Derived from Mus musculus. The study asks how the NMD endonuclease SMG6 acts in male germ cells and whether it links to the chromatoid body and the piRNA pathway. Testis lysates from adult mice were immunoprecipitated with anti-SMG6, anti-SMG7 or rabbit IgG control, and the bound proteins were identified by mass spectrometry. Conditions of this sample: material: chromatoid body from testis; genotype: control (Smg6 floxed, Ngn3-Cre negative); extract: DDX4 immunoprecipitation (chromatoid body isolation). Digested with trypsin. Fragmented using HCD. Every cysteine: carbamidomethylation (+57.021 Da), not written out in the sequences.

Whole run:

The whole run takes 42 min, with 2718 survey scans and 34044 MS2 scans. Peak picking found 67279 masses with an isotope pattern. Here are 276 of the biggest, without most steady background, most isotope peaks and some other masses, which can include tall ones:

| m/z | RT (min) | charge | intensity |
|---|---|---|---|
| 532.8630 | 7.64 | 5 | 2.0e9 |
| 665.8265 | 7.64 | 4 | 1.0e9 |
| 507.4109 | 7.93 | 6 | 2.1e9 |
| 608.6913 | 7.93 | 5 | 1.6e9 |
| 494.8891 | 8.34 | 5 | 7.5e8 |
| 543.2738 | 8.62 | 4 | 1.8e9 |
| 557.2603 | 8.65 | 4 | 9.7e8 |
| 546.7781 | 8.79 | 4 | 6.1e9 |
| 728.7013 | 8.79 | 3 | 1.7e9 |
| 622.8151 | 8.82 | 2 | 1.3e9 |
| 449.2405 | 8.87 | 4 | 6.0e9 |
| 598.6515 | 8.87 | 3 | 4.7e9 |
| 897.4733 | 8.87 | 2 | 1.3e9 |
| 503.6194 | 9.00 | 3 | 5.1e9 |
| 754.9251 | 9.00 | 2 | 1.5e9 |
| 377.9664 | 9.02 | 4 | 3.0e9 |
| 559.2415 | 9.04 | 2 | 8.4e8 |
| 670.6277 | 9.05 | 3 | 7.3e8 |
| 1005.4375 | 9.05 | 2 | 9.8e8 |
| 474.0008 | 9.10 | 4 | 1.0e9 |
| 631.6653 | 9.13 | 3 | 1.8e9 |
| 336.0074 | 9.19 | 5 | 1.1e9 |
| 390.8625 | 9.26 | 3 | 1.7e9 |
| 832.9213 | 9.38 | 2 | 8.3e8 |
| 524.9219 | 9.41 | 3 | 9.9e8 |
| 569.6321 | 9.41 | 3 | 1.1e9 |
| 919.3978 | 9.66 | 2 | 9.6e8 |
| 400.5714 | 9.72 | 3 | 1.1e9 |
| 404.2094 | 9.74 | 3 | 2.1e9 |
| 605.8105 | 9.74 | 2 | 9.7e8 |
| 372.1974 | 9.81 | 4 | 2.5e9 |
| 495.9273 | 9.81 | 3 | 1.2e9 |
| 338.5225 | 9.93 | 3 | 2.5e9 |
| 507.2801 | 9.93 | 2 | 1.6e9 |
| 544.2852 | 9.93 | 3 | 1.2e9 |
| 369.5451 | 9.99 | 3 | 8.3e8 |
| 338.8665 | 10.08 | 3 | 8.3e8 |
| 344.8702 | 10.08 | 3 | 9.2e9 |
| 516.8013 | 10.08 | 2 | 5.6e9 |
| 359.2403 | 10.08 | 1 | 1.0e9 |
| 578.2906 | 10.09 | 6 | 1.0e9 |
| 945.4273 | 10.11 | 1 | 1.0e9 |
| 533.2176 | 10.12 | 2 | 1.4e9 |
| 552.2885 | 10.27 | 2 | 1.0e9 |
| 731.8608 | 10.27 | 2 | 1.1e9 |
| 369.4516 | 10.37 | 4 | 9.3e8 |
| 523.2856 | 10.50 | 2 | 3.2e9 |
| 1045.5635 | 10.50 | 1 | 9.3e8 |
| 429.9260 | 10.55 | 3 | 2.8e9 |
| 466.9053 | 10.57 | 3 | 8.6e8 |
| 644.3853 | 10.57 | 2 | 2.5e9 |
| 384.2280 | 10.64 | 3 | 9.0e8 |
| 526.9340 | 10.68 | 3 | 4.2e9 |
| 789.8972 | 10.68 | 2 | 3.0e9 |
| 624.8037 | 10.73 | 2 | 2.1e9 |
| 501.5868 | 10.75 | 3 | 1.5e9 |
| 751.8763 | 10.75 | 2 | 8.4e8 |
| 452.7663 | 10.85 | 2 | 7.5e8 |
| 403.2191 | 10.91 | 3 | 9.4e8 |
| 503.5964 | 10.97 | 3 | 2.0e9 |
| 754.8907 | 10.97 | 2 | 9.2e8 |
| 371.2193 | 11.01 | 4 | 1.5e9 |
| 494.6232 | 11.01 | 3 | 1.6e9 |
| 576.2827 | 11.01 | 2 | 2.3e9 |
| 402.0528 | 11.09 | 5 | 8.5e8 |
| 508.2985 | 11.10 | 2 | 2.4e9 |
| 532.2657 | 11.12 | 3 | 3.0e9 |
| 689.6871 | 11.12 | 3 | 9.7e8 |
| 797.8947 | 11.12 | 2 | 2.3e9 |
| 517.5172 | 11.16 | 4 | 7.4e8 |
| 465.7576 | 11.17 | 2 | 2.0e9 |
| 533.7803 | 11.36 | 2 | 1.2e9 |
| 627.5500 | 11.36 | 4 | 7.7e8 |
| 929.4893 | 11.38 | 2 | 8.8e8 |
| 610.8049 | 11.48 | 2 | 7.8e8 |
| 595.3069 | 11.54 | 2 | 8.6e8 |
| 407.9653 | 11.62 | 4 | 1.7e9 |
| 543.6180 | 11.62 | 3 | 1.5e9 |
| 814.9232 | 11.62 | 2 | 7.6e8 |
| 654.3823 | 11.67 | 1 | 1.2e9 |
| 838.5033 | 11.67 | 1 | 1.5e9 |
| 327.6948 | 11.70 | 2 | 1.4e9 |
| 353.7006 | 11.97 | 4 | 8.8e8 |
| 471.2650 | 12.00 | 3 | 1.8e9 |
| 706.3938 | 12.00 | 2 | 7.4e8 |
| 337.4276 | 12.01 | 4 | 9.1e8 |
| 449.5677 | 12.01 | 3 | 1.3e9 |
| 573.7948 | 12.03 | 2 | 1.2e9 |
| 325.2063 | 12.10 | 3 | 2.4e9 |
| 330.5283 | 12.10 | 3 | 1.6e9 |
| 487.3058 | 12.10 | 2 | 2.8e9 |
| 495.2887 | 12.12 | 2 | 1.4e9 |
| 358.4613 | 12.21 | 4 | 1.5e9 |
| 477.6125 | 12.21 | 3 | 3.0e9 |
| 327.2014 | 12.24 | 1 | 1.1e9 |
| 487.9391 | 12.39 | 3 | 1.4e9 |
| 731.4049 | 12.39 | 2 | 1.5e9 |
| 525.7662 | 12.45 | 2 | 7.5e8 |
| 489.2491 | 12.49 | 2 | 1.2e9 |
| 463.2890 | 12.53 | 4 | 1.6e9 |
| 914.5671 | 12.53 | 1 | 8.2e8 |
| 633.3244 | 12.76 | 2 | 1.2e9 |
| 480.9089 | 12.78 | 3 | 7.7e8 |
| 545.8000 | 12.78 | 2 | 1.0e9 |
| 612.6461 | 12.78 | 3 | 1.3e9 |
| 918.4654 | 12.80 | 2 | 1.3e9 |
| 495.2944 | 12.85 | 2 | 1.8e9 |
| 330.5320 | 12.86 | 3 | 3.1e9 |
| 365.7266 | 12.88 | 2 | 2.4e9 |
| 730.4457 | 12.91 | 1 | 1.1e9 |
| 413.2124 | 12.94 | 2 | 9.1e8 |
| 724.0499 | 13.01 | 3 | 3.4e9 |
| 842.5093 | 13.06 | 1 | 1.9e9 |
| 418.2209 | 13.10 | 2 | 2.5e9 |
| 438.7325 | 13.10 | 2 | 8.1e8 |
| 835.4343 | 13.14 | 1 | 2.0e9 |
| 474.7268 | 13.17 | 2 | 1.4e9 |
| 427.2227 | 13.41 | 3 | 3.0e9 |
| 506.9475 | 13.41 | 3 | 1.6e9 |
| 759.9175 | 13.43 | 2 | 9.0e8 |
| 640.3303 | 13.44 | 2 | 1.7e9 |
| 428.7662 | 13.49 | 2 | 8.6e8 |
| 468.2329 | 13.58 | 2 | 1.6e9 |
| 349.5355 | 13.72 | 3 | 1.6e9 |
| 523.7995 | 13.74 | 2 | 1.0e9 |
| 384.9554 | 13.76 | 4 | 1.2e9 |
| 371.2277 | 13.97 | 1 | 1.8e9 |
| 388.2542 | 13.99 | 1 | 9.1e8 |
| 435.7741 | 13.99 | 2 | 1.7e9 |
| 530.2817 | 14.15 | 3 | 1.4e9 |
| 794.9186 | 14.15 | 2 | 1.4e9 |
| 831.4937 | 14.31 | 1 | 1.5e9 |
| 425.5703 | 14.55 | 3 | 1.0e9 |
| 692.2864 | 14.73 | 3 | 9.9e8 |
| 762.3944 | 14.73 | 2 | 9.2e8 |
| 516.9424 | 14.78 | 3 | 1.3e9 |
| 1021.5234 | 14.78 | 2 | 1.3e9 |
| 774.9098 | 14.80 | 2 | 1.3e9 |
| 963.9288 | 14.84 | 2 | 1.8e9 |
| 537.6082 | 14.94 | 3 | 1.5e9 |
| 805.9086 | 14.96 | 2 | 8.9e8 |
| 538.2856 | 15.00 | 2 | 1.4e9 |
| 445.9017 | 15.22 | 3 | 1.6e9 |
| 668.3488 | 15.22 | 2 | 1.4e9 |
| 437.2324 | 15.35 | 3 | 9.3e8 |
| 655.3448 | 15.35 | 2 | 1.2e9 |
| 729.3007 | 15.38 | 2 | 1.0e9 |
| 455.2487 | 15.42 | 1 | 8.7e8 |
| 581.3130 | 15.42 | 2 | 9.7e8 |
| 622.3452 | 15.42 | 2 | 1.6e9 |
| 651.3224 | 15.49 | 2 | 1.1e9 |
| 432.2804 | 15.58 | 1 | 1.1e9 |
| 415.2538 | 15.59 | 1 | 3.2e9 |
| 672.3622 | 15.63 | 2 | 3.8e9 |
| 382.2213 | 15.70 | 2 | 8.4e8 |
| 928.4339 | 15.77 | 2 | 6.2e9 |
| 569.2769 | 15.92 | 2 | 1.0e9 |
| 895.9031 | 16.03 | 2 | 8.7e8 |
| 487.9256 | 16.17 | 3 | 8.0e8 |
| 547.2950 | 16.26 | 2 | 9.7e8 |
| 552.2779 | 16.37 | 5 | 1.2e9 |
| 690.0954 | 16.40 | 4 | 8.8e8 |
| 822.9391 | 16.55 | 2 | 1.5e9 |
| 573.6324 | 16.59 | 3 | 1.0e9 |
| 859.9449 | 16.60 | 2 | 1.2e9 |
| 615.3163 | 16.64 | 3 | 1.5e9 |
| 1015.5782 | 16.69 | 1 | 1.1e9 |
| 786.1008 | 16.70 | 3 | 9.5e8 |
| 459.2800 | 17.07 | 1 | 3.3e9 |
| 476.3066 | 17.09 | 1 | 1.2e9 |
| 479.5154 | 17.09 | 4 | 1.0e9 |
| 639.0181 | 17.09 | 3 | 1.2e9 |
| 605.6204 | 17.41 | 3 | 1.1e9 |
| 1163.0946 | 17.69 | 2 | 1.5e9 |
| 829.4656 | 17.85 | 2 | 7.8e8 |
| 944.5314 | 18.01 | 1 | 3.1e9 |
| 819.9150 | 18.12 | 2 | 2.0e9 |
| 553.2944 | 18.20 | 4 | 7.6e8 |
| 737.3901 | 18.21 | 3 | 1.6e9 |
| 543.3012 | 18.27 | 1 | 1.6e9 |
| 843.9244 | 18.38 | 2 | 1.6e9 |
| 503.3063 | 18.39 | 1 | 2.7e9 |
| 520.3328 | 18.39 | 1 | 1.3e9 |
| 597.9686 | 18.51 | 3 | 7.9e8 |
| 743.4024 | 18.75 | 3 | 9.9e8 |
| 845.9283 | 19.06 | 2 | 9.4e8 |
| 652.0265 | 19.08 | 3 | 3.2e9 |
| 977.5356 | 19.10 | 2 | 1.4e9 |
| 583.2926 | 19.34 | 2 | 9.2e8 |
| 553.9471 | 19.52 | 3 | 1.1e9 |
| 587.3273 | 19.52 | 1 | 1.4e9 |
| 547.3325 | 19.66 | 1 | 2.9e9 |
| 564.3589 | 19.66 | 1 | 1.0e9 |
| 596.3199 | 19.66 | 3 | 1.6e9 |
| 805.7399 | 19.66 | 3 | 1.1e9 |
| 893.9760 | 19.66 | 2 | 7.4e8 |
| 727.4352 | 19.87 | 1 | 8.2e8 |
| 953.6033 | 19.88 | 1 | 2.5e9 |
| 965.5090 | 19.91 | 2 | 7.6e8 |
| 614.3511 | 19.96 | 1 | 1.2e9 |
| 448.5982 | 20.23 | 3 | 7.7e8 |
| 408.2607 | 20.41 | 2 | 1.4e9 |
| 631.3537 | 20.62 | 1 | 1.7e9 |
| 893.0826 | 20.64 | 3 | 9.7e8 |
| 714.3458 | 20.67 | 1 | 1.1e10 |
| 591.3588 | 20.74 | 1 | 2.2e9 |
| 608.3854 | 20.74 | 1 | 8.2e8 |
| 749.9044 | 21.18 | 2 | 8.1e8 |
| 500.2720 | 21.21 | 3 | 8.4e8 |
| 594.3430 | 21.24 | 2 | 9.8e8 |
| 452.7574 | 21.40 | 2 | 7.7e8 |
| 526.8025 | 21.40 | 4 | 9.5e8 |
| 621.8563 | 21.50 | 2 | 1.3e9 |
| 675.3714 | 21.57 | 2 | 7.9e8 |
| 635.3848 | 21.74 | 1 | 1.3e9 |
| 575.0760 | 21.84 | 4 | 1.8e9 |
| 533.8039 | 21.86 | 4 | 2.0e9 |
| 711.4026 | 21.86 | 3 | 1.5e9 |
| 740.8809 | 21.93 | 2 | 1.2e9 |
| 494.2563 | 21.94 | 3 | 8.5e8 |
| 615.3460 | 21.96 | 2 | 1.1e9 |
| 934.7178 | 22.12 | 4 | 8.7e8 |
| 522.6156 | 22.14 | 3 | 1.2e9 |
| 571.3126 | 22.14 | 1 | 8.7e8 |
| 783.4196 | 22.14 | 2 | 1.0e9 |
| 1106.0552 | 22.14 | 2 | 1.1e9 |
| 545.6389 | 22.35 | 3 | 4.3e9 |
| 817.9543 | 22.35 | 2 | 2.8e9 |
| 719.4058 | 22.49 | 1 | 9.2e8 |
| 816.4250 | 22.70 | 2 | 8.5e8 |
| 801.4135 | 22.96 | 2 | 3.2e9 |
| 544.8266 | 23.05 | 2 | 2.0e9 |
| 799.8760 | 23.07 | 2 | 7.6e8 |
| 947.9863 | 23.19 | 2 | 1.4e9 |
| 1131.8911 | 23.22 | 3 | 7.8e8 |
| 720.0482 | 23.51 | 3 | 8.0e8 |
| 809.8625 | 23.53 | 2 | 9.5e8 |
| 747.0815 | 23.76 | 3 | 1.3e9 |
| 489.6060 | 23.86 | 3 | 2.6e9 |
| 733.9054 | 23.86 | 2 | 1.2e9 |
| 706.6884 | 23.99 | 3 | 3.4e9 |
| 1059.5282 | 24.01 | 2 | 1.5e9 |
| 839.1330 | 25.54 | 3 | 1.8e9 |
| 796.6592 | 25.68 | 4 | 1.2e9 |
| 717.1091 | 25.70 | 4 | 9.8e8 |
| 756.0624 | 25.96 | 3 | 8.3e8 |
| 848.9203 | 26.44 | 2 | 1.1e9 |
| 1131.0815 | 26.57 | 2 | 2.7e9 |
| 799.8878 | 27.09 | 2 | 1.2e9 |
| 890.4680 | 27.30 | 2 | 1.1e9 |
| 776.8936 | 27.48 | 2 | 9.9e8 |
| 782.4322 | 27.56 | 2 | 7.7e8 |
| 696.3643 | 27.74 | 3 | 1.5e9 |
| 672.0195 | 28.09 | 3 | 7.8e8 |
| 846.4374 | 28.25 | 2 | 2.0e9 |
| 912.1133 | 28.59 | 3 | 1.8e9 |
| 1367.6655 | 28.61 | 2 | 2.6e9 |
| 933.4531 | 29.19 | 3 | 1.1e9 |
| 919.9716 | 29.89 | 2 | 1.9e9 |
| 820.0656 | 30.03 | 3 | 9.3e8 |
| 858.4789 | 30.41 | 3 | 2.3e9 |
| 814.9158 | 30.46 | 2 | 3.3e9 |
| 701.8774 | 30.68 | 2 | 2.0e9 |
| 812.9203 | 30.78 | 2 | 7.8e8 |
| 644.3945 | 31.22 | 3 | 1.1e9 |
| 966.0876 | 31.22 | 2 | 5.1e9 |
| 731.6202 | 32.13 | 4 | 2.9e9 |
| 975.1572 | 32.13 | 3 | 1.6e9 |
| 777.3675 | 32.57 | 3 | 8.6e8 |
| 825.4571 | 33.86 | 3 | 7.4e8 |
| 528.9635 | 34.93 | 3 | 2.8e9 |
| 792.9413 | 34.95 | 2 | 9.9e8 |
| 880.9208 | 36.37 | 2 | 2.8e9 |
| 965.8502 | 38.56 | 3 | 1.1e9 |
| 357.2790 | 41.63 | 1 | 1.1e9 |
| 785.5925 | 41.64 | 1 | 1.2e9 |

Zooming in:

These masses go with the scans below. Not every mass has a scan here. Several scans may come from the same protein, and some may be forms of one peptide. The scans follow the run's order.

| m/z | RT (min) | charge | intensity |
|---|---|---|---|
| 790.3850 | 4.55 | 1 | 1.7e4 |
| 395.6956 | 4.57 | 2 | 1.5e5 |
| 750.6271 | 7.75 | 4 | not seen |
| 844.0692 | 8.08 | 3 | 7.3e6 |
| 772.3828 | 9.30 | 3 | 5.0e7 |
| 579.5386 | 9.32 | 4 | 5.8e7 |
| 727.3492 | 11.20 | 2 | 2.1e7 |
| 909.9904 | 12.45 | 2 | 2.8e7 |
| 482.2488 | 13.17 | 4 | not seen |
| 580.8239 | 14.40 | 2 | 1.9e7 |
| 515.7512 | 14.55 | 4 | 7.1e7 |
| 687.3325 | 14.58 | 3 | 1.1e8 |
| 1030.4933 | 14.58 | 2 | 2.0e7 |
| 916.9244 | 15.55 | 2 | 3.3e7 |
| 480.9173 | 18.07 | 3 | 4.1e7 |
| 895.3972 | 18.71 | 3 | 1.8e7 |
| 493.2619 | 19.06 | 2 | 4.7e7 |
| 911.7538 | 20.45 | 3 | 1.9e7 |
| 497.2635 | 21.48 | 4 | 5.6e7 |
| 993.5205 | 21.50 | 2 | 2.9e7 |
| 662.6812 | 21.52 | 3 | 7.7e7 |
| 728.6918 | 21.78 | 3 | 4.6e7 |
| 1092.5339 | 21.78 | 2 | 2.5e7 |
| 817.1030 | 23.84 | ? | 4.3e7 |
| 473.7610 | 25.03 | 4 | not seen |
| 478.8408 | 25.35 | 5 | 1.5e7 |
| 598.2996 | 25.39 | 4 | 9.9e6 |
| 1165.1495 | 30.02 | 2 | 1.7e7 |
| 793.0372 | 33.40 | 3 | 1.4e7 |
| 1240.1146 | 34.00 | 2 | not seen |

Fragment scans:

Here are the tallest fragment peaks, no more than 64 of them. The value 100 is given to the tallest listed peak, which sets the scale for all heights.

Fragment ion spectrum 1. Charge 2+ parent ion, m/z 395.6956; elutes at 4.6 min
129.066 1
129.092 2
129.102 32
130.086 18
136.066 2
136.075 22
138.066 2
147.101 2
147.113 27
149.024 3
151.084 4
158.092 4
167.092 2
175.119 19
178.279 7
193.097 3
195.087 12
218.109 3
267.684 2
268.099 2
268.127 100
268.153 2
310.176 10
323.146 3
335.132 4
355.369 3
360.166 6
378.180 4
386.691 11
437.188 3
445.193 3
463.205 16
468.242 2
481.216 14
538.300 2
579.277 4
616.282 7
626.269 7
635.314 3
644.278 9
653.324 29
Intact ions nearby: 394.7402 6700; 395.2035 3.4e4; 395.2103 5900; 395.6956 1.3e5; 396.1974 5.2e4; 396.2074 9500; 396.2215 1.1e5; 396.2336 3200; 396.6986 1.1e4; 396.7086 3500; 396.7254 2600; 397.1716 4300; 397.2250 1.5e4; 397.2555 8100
Sequence: HGQGTYK
ID confidence: near certain, 99%
Protein: Radial spoke head 1 homolog (Rsph1, Q8VIG3)
Interpreted peaks: y1-H2O (129.102), y1-NH3 (130.086), imm Y (136.075), y1 (147.113), a2 (167.092), b2 (195.087), y2 (310.176), b3 (323.146), parent-H2O++ (386.691), b5-H2O (463.205), y4 (468.242), b5 (481.216), y5-NH3 (579.277), a6 (616.282), b6-H2O (626.269), y6-H2O (635.314), b6 (644.278), y6 (653.324)

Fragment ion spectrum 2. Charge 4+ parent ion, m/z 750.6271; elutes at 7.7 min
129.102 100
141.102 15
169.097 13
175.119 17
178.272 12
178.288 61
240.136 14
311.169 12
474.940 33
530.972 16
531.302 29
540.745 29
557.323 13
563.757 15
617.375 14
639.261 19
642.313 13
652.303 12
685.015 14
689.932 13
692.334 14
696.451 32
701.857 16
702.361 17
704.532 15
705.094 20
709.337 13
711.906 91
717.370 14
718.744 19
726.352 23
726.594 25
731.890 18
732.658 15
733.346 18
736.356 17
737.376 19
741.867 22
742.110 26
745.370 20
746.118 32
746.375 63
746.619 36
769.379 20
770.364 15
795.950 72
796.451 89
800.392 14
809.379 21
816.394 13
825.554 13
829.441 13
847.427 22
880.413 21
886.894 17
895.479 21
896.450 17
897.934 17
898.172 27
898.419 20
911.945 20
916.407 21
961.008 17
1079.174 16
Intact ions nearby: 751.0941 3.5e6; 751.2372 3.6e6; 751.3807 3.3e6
Sequence: none found

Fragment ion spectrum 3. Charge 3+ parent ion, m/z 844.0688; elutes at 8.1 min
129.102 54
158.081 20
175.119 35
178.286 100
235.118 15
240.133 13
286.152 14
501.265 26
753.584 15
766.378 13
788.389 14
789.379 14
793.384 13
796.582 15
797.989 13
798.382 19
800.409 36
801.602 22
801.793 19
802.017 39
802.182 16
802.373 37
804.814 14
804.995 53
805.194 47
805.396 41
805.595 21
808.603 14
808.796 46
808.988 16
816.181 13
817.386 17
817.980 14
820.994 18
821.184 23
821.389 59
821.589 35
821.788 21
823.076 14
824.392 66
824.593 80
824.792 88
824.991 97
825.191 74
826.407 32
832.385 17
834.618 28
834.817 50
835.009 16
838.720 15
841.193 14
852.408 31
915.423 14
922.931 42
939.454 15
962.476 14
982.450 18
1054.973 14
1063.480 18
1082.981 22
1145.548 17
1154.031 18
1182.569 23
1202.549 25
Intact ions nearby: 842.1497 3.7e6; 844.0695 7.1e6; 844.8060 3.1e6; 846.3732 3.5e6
Sequence: no confident match

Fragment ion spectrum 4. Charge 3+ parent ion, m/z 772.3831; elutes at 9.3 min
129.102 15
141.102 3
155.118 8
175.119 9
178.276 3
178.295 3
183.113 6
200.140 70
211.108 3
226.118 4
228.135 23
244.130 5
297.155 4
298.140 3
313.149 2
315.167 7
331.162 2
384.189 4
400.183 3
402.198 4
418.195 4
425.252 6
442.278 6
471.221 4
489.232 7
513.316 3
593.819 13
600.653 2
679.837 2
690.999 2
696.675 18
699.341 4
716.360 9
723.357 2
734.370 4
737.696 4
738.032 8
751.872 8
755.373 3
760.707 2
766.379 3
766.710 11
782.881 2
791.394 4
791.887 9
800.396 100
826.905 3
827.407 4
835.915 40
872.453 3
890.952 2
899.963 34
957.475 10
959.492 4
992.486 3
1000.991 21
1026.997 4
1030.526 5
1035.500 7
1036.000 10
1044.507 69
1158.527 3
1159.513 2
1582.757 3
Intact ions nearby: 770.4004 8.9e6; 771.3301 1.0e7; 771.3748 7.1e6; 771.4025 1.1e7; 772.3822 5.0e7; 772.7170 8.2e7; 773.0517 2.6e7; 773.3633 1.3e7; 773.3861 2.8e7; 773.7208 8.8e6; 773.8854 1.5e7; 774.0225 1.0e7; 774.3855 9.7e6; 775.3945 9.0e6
Sequence: NISSDKAPGSGDRASGSSQAPGLR
ID confidence: near certain, 99%
Protein: A-kinase anchor protein 3 (Akap3, O88987)
Interpreted peaks: y1 (175.119), a2 (200.140), b2-NH3 (211.108), internal-APG (226.118), b2 (228.135), internal-DK (244.130), b3-H2O (297.155), b3-NH3 (298.140), internal-APGS (313.149), b3 (315.167), internal-SDK (331.162), b4-H2O (384.189), b4 (402.198), internal-SSDK (418.195), y4-NH3 (425.252), y4 (442.278), y5 (513.316), y12++ (593.819), y14++ (679.837), y22+++ (696.675), b7 (716.360), y15++ (723.357), y23+++ (734.370), y16++ (751.872), parent-H2O+++ (766.379), parent-NH3+++ (766.710), y17-H2O++ (791.394), y17-NH3++ (791.887), y17++ (800.396), y18-H2O++ (826.905), y18-NH3++ (827.407), y18++ (835.915), y9 (872.453), y19-H2O++ (890.952), y19++ (899.963), y10 (959.492), y21-NH3++ (992.486), y21++ (1000.991), y11 (1030.526), y22-H2O++ (1035.500), y22-NH3++ (1036.000), y22++ (1044.507), y17-NH3 (1582.757)

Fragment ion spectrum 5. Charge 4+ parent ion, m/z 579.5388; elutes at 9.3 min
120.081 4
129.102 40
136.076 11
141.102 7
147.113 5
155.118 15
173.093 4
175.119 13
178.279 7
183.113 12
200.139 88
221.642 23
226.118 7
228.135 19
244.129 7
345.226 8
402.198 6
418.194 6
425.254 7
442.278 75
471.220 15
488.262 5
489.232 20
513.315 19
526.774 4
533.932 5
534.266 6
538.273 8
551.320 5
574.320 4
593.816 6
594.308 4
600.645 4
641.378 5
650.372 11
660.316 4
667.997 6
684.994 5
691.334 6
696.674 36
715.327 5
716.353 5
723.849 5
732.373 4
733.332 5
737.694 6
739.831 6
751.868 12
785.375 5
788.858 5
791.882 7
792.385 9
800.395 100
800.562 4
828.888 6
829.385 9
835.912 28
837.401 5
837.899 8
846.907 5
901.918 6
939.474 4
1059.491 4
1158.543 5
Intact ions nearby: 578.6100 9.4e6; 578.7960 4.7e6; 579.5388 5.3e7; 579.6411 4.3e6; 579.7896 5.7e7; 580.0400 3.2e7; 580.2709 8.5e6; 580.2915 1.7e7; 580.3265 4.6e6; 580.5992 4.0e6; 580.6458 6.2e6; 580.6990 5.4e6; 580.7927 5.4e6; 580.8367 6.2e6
Same neutral mass as scan 4, in a different charge state and at about the same time. Shared peaks include that scan's y1, y4, y5, y12++, y16++, y17++, y18++ and y22+++.
Sequence: NISSDKAPGSGDRASGSSQAPGLR
ID confidence: very likely, 90%
Protein: A-kinase anchor protein 3 (Akap3, O88987)
Interpreted peaks: y1 (175.119), a2 (200.139), y4++ (221.642), internal-APG (226.118), b2 (228.135), internal-DK (244.129), y3 (345.226), b4 (402.198), internal-SSDK (418.194), y4-NH3 (425.254), y4 (442.278), y5 (513.315), y17+++ (533.932), y17+++ isotope (534.266), y12++ (593.816), y6 (641.378), y22+++ (696.674), b7 (716.353), y16++ (751.868), b17-H2O++ (785.375), y17-NH3++ (791.882), y17-NH3++ isotope (792.385), y17++ (800.395), b18-H2O++ (828.888), b18-H2O++ isotope (829.385), y18++ (835.912), b19++ (901.918)

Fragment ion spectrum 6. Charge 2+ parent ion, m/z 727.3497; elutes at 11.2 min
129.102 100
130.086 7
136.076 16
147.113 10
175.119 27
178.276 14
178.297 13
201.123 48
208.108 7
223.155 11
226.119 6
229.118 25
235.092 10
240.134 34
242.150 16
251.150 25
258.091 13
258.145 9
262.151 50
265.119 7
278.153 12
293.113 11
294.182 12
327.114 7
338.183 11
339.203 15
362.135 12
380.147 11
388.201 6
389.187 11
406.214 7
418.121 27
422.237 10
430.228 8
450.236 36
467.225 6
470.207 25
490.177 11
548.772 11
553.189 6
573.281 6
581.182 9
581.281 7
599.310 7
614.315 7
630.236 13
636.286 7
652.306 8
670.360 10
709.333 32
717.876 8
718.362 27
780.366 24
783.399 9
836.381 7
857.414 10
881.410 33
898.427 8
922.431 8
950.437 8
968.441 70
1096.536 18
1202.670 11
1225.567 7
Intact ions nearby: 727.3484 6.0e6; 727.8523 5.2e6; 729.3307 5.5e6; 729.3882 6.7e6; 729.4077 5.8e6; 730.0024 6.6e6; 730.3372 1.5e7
Sequence: DLEKSTAGFQDSR
ID confidence: near certain, 99%
Protein: A-kinase anchor protein 3 (Akap3, O88987)
Interpreted peaks: y1 (175.119), a2 (201.123), b2 (229.118), y2 (262.151), y10++ (548.772), y5 (652.306), y6 (709.333), y7 (780.366), y8 (881.410), y9-H2O (950.437), y9 (968.441), y10 (1096.536)

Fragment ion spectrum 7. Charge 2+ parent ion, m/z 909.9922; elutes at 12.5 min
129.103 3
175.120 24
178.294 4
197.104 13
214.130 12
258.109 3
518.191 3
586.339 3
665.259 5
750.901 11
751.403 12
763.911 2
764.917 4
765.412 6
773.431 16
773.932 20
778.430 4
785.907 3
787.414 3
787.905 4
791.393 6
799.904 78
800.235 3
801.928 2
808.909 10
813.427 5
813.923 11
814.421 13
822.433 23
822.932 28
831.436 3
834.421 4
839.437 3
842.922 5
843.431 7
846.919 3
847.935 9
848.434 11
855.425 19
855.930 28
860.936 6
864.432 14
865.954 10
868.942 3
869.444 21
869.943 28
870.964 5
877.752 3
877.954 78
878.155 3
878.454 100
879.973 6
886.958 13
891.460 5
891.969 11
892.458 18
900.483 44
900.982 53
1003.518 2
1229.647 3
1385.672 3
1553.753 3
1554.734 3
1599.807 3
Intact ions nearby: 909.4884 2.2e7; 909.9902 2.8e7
Sequence: unidentified

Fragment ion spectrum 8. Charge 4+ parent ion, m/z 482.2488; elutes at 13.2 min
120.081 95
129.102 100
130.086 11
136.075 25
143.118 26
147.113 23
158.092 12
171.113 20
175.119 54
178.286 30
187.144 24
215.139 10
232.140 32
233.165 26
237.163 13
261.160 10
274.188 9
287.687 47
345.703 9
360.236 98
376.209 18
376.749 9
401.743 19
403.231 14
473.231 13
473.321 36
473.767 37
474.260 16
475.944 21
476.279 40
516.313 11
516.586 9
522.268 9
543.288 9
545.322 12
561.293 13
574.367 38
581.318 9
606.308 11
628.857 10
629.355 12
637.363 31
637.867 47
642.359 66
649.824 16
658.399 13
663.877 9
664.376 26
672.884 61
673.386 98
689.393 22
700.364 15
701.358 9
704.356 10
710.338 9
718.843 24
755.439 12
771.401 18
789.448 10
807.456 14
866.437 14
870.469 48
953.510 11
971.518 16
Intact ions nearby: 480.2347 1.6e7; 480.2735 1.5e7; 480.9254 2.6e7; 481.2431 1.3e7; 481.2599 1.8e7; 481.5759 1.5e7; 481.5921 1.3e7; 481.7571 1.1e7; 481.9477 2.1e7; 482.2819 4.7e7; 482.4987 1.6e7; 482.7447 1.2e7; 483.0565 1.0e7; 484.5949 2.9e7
Sequence: FLTKGDNNAVDDRGLYK
ID confidence: very likely, 90%
Protein: Signal peptidase complex catalytic subunit SEC11A (Sec11a, Q9R0P6)
Interpreted peaks: imm F (120.081), y1-H2O (129.102), y1-NH3 (130.086), imm Y (136.075), y1 (147.113), a2 (233.165), b2 (261.160), y6++ (376.209), y14+++ (522.268), y13++ (718.843), y7 (866.437)
Further peaks fit a co-eluting peptide: VALRSDLDTLKGR, charge 3, m/z 481.95; its peaks: b2 (171.113), y1 (175.119), y2 (232.140), y3 (360.236), y4 (473.321), y5 (574.367), b6 (642.359), y6 (689.393), b7 (755.439), b8 (870.469), b9 (971.518)

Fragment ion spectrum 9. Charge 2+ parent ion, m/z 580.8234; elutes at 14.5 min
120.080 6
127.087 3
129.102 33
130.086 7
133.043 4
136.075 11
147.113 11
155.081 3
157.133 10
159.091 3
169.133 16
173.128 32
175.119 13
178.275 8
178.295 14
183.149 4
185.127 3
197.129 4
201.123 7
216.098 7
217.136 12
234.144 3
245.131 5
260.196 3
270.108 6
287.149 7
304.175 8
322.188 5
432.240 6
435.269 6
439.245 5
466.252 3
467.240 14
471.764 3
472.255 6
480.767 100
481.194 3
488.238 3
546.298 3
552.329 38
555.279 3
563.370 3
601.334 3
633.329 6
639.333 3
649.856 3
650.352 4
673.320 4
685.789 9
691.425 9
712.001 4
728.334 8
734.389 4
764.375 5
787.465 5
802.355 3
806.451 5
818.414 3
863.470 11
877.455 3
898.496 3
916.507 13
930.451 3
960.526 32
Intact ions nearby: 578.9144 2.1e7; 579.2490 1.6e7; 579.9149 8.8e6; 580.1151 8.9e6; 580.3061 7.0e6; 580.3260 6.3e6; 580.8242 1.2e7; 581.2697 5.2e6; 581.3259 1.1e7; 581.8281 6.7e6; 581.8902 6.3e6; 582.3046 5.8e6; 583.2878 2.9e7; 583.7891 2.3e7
Sequence: SLPGDQKLFR
ID confidence: near certain, 99%
Protein: A-kinase anchor protein 3 (Akap3, O88987)
Interpreted peaks: imm F (120.080), internal-PG-CO (127.087), internal-PG (155.081), a2 (173.128), y1 (175.119), b2 (201.123), internal-PGD (270.108), y2-H2O (304.175), y2 (322.188), y7++ (432.240), y3 (435.269), y8-H2O++ (471.764), y8-NH3++ (472.255), y8++ (480.767), y4 (563.370), y5 (691.425), y6 (806.451), y7 (863.470), y8 (960.526)

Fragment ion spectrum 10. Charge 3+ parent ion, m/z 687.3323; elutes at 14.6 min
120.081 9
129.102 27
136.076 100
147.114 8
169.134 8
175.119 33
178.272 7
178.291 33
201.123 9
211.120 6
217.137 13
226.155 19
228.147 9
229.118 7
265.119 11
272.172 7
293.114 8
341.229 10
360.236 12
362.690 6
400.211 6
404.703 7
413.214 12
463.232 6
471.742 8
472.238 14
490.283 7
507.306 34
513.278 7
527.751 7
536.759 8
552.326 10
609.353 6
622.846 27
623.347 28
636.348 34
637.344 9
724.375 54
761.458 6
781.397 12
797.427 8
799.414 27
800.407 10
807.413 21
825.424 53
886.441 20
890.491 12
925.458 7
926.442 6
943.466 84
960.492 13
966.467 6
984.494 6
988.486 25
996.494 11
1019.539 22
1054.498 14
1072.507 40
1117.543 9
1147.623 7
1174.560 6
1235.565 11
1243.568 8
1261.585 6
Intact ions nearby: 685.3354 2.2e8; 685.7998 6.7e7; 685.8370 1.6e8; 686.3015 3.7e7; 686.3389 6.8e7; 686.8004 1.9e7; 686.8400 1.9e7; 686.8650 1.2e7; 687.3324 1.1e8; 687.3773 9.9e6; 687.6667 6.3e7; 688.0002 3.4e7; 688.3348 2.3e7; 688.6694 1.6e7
Sequence: ARLPNGDTYEGSYEFGKR
ID confidence: near certain, 99%
Protein: Radial spoke head 1 homolog (Rsph1, Q8VIG3)
Interpreted peaks: imm F (120.081), imm Y (136.076), y1 (175.119), b2-NH3 (211.120), b2 (228.147), internal-TY (265.119), internal-YE (293.114), b3 (341.229), y3 (360.236), b7++ (362.690), y6++ (400.211), b8-NH3++ (404.703), b8++ (413.214), y8-H2O++ (463.232), y8++ (472.238), y4-NH3 (490.283), y4 (507.306), y9-H2O++ (527.751), y9++ (536.759), b5 (552.326), b6 (609.353), y5 (636.348), b7 (724.375), y6-H2O (781.397), a8 (797.427), y6 (799.414), b8-H2O (807.413), b8 (825.424), y7 (886.441), y8-H2O (925.458), y8-NH3 (926.442), y8 (943.466), a9 (960.492), b9 (988.486), y9-H2O (1054.498), y9 (1072.507), b10 (1117.543), b11 (1174.560), y10 (1235.565), b12-H2O (1243.568), b12 (1261.585)

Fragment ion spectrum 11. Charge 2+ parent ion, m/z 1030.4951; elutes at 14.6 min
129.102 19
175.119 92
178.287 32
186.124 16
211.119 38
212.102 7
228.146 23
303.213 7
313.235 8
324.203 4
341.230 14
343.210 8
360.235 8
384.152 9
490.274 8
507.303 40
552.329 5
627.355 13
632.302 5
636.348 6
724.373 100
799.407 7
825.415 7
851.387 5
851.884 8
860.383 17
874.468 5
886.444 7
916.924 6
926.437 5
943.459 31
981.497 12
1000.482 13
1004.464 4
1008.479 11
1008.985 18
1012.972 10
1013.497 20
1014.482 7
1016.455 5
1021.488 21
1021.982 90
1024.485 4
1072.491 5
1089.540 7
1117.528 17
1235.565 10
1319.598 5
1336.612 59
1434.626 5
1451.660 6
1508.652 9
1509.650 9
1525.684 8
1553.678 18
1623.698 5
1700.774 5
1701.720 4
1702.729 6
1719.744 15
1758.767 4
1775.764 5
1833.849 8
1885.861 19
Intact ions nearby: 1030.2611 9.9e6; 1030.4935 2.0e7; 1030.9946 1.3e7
The same neutral mass as scan 10, in a different charge state and at about the same time. Shared peaks include that scan's y3, y4, y5, y6, y7, y8, y9 and y10.
Sequence: ARLPNGDTYEGSYEFGKR
ID confidence: near certain, 99%
Protein: Radial spoke head 1 homolog (Rsph1, Q8VIG3)
Interpreted peaks: y1 (175.119), internal-GK (186.124), b2-NH3 (211.119), internal-PN (212.102), b2 (228.146), y2 (303.213), a3 (313.235), b3-NH3 (324.203), b3 (341.230), y3-NH3 (343.210), y3 (360.235), internal-PNGD (384.152), y4-NH3 (490.274), y4 (507.303), b5 (552.329), y5 (636.348), b7 (724.373), y6 (799.407), b8 (825.415), y15-H2O++ (851.387), y15-H2O++ isotope (851.884), y15++ (860.383), y7 (886.444), y16++ (916.924), y8-NH3 (926.437), y8 (943.459), parent-H2O++ (1021.488), parent-NH3++ (1021.982), y9 (1072.491), b10 (1117.528), y10 (1235.565), y11-NH3 (1319.598), y11 (1336.612), y12-NH3 (1434.626), y12 (1451.660), y13 (1508.652), y13 isotope (1509.650), a14 (1525.684), b14 (1553.678), b15 (1700.774), y15-NH3 (1702.729), y15 (1719.744), b17 (1885.861)

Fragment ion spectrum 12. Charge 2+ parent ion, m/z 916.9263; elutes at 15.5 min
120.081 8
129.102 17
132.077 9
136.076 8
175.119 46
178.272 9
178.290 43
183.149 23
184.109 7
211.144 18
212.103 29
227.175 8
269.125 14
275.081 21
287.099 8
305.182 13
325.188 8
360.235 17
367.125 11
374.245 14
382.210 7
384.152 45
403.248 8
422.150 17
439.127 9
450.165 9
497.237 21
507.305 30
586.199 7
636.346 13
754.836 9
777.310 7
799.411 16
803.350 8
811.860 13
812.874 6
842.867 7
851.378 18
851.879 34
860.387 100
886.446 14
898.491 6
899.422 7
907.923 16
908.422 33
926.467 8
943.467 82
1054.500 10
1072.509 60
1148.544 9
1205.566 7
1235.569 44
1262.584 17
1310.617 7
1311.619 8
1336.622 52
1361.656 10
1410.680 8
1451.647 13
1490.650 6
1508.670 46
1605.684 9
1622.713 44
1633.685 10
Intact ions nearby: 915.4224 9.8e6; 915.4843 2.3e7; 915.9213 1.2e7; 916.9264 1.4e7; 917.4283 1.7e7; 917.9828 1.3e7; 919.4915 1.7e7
Against scan 10, the neutral mass is about 227.14 Da lighter. Shared peaks include scan 10's y3, y4, y5, y6, y7, y8, y9 and y10. Moved by the same mass: scan 10's b5 to 325.188 (b3 here), b6 to 382.210 (b4 here), b7 to 497.237 (b5 here).
Sequence: LPNGDTYEGSYEFGKR
ID confidence: near certain, 99%
Protein: Radial spoke head 1 homolog (Rsph1, Q8VIG3)
Interpreted peaks: imm F (120.081), imm Y (136.076), y1 (175.119), a2 (183.149), internal-PN-CO (184.109), b2 (211.144), internal-PN (212.103), internal-PNG (269.125), internal-NGD (287.099), b3 (325.188), y3 (360.235), b4 (382.210), internal-PNGD (384.152), b5 (497.237), y4 (507.305), y5 (636.346), y13++ (754.836), y6 (799.411), y14-NH3++ (803.350), y14++ (811.860), y15-H2O++ (851.378), y15-NH3++ (851.879), y15++ (860.387), y7 (886.446), parent-H2O++ (907.923), parent-NH3++ (908.422), y8 (943.467), y9-H2O (1054.500), y9 (1072.509), y10 (1235.569), y11 (1336.622), y12 (1451.647), y13-H2O (1490.650), y13 (1508.670), y14-NH3 (1605.684), y14 (1622.713)

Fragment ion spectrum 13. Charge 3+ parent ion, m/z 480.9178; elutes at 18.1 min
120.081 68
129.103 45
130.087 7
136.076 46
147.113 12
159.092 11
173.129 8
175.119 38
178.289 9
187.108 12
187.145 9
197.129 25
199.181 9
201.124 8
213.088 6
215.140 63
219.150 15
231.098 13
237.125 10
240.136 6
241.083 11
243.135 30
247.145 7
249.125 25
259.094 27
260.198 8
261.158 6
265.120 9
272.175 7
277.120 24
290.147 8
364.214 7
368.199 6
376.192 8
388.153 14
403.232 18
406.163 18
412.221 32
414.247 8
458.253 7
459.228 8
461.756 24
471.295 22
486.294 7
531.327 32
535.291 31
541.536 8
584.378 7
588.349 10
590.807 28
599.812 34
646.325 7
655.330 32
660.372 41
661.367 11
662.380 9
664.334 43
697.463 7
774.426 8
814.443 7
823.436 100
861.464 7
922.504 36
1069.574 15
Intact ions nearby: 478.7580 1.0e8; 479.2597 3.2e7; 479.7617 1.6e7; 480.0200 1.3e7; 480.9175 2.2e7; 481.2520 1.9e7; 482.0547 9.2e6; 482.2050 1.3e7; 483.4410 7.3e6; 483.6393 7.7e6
Sequence: IEEFVYEKLDR
ID confidence: near certain, 99%
Protein: Endophilin-B1 (Sh3glb1, Q9JK48)
Interpreted peaks: imm F (120.081), imm Y (136.076), y1 (175.119), a2 (215.140), internal-FV-CO (219.150), internal-EE-CO (231.098), internal-EE-H2O (241.083), b2 (243.135), internal-FV (247.145), internal-EF-CO (249.125), internal-EE (259.094), internal-EF (277.120), y2 (290.147), internal-EFV (376.192), internal-EEF-H2O (388.153), y3 (403.232), internal-EEF (406.163), y6++ (412.221), y7++ (461.756), y4 (531.327), y8++ (535.291), y9-H2O++ (590.807), y9++ (599.812), y10-H2O++ (655.330), y5 (660.372), y10++ (664.334), y6 (823.436), y7 (922.504), y8 (1069.574)

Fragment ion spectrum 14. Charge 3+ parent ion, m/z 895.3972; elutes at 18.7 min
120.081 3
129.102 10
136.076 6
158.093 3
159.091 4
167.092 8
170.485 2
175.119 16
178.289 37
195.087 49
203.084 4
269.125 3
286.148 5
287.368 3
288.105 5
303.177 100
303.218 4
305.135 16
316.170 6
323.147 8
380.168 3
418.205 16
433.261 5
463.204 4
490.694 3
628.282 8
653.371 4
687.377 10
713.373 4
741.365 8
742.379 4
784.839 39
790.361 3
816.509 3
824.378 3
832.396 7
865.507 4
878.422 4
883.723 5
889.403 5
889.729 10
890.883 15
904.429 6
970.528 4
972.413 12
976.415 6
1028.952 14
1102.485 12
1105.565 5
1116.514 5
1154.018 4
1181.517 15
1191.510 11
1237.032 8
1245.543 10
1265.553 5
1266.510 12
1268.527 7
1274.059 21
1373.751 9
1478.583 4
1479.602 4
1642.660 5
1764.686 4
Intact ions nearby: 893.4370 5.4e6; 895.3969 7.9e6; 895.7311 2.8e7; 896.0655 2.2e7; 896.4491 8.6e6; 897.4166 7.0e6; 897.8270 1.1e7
Sequence: HGQGTFIYPDGSRYEGEWADDQR
ID confidence: near certain, 99%
Protein: Radial spoke head 1 homolog (Rsph1, Q8VIG3)
Interpreted peaks: imm F (120.081), imm Y (136.076), y1-NH3 (158.093), imm W (159.091), a2 (167.092), y1 (175.119), b2 (195.087), y2-NH3 (286.148), y2 (303.177), b3-H2O (305.135), b3 (323.147), b4 (380.168), y3 (418.205), b5-H2O (463.204), b6 (628.282), a7 (713.373), b7 (741.365), y13++ (784.839), parent-H2O+++ (889.403), parent-NH3+++ (889.729), y15++ (890.883), b8 (904.429), y16++ (972.413), y8 (976.415), y17++ (1028.952), y18++ (1102.485), b10 (1116.514), y20++ (1181.517), b21++ (1191.510), y21-NH3++ (1237.032), y21++ (1245.543), y22-NH3++ (1265.553), y10 (1268.527), y22++ (1274.059)

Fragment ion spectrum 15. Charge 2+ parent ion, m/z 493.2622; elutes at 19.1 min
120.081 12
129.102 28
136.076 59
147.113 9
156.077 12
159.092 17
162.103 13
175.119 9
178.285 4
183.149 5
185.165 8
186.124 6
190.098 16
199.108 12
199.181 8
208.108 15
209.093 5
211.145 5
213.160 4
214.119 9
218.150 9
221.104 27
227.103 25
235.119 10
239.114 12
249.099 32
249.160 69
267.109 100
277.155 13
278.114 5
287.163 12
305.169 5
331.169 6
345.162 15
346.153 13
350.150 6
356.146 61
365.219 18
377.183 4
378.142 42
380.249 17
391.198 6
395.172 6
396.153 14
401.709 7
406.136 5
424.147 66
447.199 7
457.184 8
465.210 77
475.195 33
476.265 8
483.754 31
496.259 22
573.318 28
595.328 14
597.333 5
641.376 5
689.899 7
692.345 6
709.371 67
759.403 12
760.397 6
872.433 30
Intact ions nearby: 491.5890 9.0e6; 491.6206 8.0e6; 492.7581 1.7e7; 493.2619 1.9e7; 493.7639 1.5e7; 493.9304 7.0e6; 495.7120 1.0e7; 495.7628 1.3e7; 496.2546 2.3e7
Sequence: LYNVMFAK
ID confidence: near certain, 99%
Protein: A-kinase anchor protein 3 (Akap3, O88987)
Interpreted peaks: imm F (120.081), y1-H2O (129.102), imm Y (136.076), y1 (147.113), y2 (218.150), a2 (249.160), b2 (277.155), internal-NVM (345.162), y3 (365.219), internal-YNV (377.183), b3 (391.198), y4 (496.259), y5 (595.328), y6-NH3 (692.345), y6 (709.371), y7 (872.433)

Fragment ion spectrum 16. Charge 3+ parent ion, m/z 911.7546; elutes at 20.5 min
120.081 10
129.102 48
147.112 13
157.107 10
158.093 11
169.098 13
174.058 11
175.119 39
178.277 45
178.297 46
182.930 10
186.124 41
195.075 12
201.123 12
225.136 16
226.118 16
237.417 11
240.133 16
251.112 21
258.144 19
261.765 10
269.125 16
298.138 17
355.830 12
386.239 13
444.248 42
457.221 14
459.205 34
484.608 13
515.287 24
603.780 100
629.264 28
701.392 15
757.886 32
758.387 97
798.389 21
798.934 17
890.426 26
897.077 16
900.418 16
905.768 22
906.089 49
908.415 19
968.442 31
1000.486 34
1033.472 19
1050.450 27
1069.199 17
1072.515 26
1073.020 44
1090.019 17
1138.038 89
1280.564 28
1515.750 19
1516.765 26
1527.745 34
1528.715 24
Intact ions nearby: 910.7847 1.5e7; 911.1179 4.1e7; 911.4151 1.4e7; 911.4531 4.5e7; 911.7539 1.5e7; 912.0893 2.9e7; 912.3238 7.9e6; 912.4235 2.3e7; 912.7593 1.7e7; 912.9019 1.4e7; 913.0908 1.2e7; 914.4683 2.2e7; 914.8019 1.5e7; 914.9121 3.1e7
Sequence: [+42.0106]-MERPLENVSSNLDRCPTSMQGNR
ID confidence: very likely, 90%
Protein: Nucleolar protein 8 (Nol8, E9QKD1)
Interpreted peaks: y1-H2O (157.107), y1-NH3 (158.093), b1 (174.058), y1 (175.119), y4-NH3 (457.221), b3 (459.205), y10++ (603.780), b6 (798.389), y8 (890.426), parent-H2O+++ (905.768), parent-NH3+++ (906.089), y17++ (968.442), y9 (1050.450), y20++ (1138.038)

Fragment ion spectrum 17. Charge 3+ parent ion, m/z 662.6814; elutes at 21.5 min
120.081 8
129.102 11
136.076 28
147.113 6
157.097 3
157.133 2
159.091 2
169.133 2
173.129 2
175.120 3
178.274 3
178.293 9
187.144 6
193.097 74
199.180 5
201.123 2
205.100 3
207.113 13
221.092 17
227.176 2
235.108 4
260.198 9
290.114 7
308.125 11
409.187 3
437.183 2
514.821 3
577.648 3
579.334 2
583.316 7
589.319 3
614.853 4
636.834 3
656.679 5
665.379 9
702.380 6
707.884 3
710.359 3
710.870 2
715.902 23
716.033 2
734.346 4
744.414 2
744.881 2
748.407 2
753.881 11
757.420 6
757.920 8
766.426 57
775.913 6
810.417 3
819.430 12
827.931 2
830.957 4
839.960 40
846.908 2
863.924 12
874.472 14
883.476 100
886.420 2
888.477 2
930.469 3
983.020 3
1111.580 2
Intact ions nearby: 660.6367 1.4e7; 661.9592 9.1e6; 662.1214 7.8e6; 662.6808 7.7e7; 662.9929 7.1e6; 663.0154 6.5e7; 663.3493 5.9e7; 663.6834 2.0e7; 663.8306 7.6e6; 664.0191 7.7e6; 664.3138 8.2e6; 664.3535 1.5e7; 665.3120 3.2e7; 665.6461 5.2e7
Sequence: GYSFTTTAEREIVRDIK
ID confidence: near certain, 99%
Protein: Actin, cytoplasmic 2 (Actg1, P63260) (or a close relative)
Interpreted peaks: imm F (120.081), y1-H2O (129.102), imm Y (136.076), y1 (147.113), a2 (193.097), internal-SF-CO (207.113), b2 (221.092), internal-SF (235.108), y2 (260.198), b3-H2O (290.114), b3 (308.125), b4-H2O (437.183), y9++ (579.334), y15+++ (589.319), y10++ (614.853), parent-H2O+++ (656.679), y11++ (665.379), y12++ (715.902), y13-H2O++ (757.420), y13-NH3++ (757.920), y13++ (766.426), y14-H2O++ (830.957), y14++ (839.960), b15++ (863.924), y15-H2O++ (874.472), y15++ (883.476)

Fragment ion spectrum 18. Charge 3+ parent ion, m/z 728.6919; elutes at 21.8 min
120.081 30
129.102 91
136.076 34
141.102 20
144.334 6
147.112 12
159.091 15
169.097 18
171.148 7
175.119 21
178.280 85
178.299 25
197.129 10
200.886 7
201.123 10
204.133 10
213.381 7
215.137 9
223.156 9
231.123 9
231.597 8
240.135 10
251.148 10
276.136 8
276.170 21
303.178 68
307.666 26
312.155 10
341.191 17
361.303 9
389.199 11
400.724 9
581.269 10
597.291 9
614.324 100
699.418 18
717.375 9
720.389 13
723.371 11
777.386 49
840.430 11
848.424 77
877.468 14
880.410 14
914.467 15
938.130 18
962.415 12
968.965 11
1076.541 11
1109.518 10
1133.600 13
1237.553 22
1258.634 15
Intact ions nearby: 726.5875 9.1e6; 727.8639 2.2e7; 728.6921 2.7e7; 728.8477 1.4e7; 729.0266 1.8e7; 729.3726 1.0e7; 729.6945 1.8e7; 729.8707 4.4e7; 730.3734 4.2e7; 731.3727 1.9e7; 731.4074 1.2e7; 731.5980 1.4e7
Sequence: FKPGESSFVEEVAYPVDQR
ID confidence: near certain, 99%
Protein: A-kinase anchor protein 3 (Akap3, O88987)
Interpreted peaks: imm F (120.081), imm Y (136.076), y1 (175.119), internal-PV (197.129), b2 (276.170), y2 (303.178), y5++ (307.666), internal-PVD (312.155), y6++ (389.199), y5-NH3 (597.291), y5 (614.324), y6 (777.386), y7 (848.424), b8 (880.410), y9 (1076.541)

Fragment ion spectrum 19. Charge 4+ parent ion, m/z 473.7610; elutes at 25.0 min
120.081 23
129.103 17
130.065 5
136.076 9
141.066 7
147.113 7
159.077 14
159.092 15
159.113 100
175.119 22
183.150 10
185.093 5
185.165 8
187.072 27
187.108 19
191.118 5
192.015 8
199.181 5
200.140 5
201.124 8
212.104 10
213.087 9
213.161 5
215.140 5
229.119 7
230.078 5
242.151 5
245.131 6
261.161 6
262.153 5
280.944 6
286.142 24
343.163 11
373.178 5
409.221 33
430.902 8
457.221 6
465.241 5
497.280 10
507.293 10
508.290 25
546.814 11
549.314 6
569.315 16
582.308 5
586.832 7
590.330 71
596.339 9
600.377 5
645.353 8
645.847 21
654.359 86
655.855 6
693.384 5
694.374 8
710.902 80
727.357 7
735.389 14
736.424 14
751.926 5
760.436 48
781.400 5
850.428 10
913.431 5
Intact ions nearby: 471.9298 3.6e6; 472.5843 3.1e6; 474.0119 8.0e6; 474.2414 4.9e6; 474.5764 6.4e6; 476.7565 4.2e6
Sequence: SVGEVLQSVLRYEKER
ID confidence: near certain, 99%
Protein: A-kinase anchor protein 3 (Akap3, O88987)
Interpreted peaks: imm Y (136.076), internal-GE-CO (159.077), a2 (159.113), y1 (175.119), internal-VL-CO (185.165), internal-GE (187.072), b2 (187.108), internal-EV-CO (201.124), internal-VL (213.161), internal-EV (229.119), internal-LQ (242.151), internal-VGE (286.142), b4 (373.178), y7++ (497.280), y12+++ (507.293), y8++ (546.814), y14+++ (569.315), y9++ (590.330), y10-H2O++ (645.353), y10-NH3++ (645.847), y10++ (654.359), y11++ (710.902), y12-NH3++ (751.926), y12++ (760.436)

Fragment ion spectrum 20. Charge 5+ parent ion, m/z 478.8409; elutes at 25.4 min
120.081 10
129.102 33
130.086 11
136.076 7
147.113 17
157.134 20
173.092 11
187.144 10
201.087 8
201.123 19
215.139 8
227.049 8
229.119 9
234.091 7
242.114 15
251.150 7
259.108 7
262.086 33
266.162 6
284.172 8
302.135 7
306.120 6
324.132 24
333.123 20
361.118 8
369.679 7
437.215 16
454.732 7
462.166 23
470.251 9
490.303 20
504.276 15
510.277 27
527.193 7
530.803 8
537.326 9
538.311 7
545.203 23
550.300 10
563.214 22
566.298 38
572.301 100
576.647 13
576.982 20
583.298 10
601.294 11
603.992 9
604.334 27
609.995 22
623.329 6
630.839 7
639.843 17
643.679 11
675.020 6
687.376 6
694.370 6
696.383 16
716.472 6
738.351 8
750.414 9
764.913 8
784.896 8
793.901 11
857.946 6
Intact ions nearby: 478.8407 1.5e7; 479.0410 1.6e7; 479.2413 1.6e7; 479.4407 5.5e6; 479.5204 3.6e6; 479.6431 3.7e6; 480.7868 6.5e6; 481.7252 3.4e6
Sequence: TCAETLGEHIIKEGLHMWHK
ID confidence: near certain, 99%
Protein: A-kinase anchor protein 3 (Akap3, O88987)
Interpreted peaks: y1-H2O (129.102), y1-NH3 (130.086), y1 (147.113), internal-AE-CO (173.092), internal-TL-CO (187.144), internal-AE (201.087), internal-TL (215.139), a2 (234.091), internal-HI (251.150), b2 (262.086), y2-H2O (266.162), y2 (284.172), internal-AET (302.135), internal-GEH-H2O (306.120), internal-GEH (324.132), b3 (333.123), internal-CAE (361.118), y5++ (369.679), internal-LGEH (437.215), y7++ (454.732), b4 (462.166), y3 (470.251), y12+++ (510.277), b5-H2O (545.203), b5 (563.214), y14+++ (572.301), y9++ (583.298), y4 (601.294), y15+++ (609.995), y10-H2O++ (630.839), y10++ (639.843), y16+++ (643.679), y11-H2O++ (687.376), y11++ (696.383), y5 (738.351), y12++ (764.913), y14++ (857.946)

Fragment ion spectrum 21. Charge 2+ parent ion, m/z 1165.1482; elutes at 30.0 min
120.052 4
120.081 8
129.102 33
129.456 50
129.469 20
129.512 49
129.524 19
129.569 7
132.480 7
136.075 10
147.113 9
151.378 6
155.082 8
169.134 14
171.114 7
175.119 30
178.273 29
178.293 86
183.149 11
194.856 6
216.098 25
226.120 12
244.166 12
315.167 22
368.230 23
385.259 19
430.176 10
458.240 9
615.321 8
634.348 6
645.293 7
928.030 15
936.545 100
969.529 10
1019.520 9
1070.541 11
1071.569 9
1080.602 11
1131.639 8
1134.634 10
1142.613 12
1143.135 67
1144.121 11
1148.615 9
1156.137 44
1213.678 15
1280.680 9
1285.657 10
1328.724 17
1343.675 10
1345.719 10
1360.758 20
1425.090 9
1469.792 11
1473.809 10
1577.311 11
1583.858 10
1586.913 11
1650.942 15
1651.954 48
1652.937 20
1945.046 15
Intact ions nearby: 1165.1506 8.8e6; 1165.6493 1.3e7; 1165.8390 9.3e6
Sequence: IGTADRELIQTSALNFLTPLR
ID confidence: near certain, 99%
Protein: Endophilin-B1 (Sh3glb1, Q9JK48)
Interpreted peaks: imm F (120.081), b2 (171.114), y1 (175.119), a3 (244.166), y3-NH3 (368.230), y3 (385.259), b12-H2O++ (634.348), y16-NH3++ (928.030), y16++ (936.545), b9 (969.529), y19-NH3++ (1071.569), y10 (1131.639), parent-H2O++ (1156.137), b12 (1285.657), y12 (1360.758), b14 (1469.792), b15 (1583.858), y14 (1586.913), b18 (1945.046)

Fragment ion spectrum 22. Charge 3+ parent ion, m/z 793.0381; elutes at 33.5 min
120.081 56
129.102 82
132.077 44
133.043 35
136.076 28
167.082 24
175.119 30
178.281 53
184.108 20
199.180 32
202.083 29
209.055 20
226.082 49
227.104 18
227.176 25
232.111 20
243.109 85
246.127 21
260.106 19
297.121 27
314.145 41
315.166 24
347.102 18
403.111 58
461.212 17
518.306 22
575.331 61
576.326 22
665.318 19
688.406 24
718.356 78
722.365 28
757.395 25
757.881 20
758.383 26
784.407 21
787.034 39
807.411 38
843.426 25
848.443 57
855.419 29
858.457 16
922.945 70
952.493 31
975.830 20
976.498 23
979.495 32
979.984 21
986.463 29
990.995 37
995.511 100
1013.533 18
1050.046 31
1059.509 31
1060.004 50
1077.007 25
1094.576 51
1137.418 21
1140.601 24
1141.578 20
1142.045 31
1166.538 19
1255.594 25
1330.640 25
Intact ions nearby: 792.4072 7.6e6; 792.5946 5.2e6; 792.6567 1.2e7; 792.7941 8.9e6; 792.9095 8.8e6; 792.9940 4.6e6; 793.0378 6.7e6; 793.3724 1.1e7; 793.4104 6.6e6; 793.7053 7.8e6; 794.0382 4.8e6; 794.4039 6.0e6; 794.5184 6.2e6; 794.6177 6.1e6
Sequence: QMCICADFEKVFCIGPVFR
ID confidence: near certain, 99%
Protein: Aspartate--tRNA ligase, cytoplasmic (Dars1, Q922B2)
Interpreted peaks: imm F (120.081), imm C(cam) (133.043), y1 (175.119), a2 (232.111), b2 (260.106), internal-CAD (347.102), b3-NH3 (403.111), y4 (518.306), y5 (575.331), y6 (688.406), parent-H2O+++ (787.034), y13++ (807.411), y7 (848.443), y15++ (922.945), y16++ (979.495), y8 (995.511), y17++ (1059.509), y17++ isotope (1060.004), y9 (1094.576), b9-H2O (1137.418)

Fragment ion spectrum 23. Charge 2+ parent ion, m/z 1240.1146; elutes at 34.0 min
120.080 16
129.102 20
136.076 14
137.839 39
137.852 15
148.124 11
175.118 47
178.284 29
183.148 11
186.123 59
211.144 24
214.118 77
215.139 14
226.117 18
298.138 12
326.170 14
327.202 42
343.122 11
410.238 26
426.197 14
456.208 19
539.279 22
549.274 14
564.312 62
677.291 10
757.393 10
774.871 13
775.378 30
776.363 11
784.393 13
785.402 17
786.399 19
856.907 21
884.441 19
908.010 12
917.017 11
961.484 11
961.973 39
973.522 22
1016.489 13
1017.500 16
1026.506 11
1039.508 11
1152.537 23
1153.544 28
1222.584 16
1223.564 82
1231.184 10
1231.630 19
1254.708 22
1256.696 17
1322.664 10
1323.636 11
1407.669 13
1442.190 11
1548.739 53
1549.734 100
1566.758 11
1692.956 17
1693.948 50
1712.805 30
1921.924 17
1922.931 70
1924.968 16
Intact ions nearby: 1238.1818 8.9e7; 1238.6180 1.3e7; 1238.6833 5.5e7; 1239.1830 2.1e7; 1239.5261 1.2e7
Sequence: unassigned

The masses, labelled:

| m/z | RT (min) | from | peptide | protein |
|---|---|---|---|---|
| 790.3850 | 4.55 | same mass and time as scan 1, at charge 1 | HGQGTYK | Rsph1 |
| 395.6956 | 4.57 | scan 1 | HGQGTYK | Rsph1 |
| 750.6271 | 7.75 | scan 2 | unknown | - |
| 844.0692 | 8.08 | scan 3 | unknown | - |
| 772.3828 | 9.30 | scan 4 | NISSDKAPGSGDRASGSSQAPGLR | Akap3 |
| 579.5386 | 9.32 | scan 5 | NISSDKAPGSGDRASGSSQAPGLR | Akap3 |
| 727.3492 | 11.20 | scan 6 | DLEKSTAGFQDSR | Akap3 |
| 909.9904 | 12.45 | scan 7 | unknown | - |
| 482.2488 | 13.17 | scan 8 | FLTKGDNNAVDDRGLYK | Sec11a |
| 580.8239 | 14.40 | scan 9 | SLPGDQKLFR | Akap3 |
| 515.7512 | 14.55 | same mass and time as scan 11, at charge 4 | ARLPNGDTYEGSYEFGKR | Rsph1 |
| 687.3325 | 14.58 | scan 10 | ARLPNGDTYEGSYEFGKR | Rsph1 |
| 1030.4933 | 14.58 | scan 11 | ARLPNGDTYEGSYEFGKR | Rsph1 |
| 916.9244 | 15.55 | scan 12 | LPNGDTYEGSYEFGKR | Rsph1 |
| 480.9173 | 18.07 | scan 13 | IEEFVYEKLDR | Sh3glb1 |
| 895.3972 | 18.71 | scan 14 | HGQGTFIYPDGSRYEGEWADDQR | Rsph1 |
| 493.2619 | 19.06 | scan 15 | LYNVMFAK | Akap3 |
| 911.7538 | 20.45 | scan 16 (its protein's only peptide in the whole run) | [+42.0106]-MERPLENVSSNLDRCPTSMQGNR | Nol8 (rests on one peptide) |
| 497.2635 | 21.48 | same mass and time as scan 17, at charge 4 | GYSFTTTAEREIVRDIK | Actg1 (or a close relative) |
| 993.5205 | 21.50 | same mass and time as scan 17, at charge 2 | GYSFTTTAEREIVRDIK | Actg1 (or a close relative) |
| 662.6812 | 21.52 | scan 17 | GYSFTTTAEREIVRDIK | Actg1 (or a close relative) |
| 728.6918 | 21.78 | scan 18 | FKPGESSFVEEVAYPVDQR | Akap3 |
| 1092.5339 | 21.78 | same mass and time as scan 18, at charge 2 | FKPGESSFVEEVAYPVDQR | Akap3 |
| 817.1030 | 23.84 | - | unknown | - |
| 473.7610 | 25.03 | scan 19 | SVGEVLQSVLRYEKER | Akap3 |
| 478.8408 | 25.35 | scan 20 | TCAETLGEHIIKEGLHMWHK | Akap3 |
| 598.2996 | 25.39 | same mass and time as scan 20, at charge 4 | TCAETLGEHIIKEGLHMWHK | Akap3 |
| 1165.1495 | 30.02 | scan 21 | IGTADRELIQTSALNFLTPLR | Sh3glb1 |
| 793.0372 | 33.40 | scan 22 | QMCICADFEKVFCIGPVFR | Dars1 |
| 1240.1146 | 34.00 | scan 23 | unknown | - |

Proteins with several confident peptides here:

- Scans 1, 10, 11, 12 and 14: 4 peptides of Radial spoke head 1 homolog (Rsph1, Q8VIG3). These scans cover residues 36-60 and 77-99 of its 301 residues.
- Scans 4, 5, 6, 9, 15, 18, 19 and 20: 7 peptides of A-kinase anchor protein 3 (Akap3, O88987). These scans cover residues 48-79, 190-213, 260-269, 383-390, 448-467 and 827-842 of its 864 residues.
- Scans 13 and 21: 2 peptides of Endophilin-B1 (Sh3glb1, Q9JK48). These scans cover residues 75-85 and 128-148 of its 365 residues.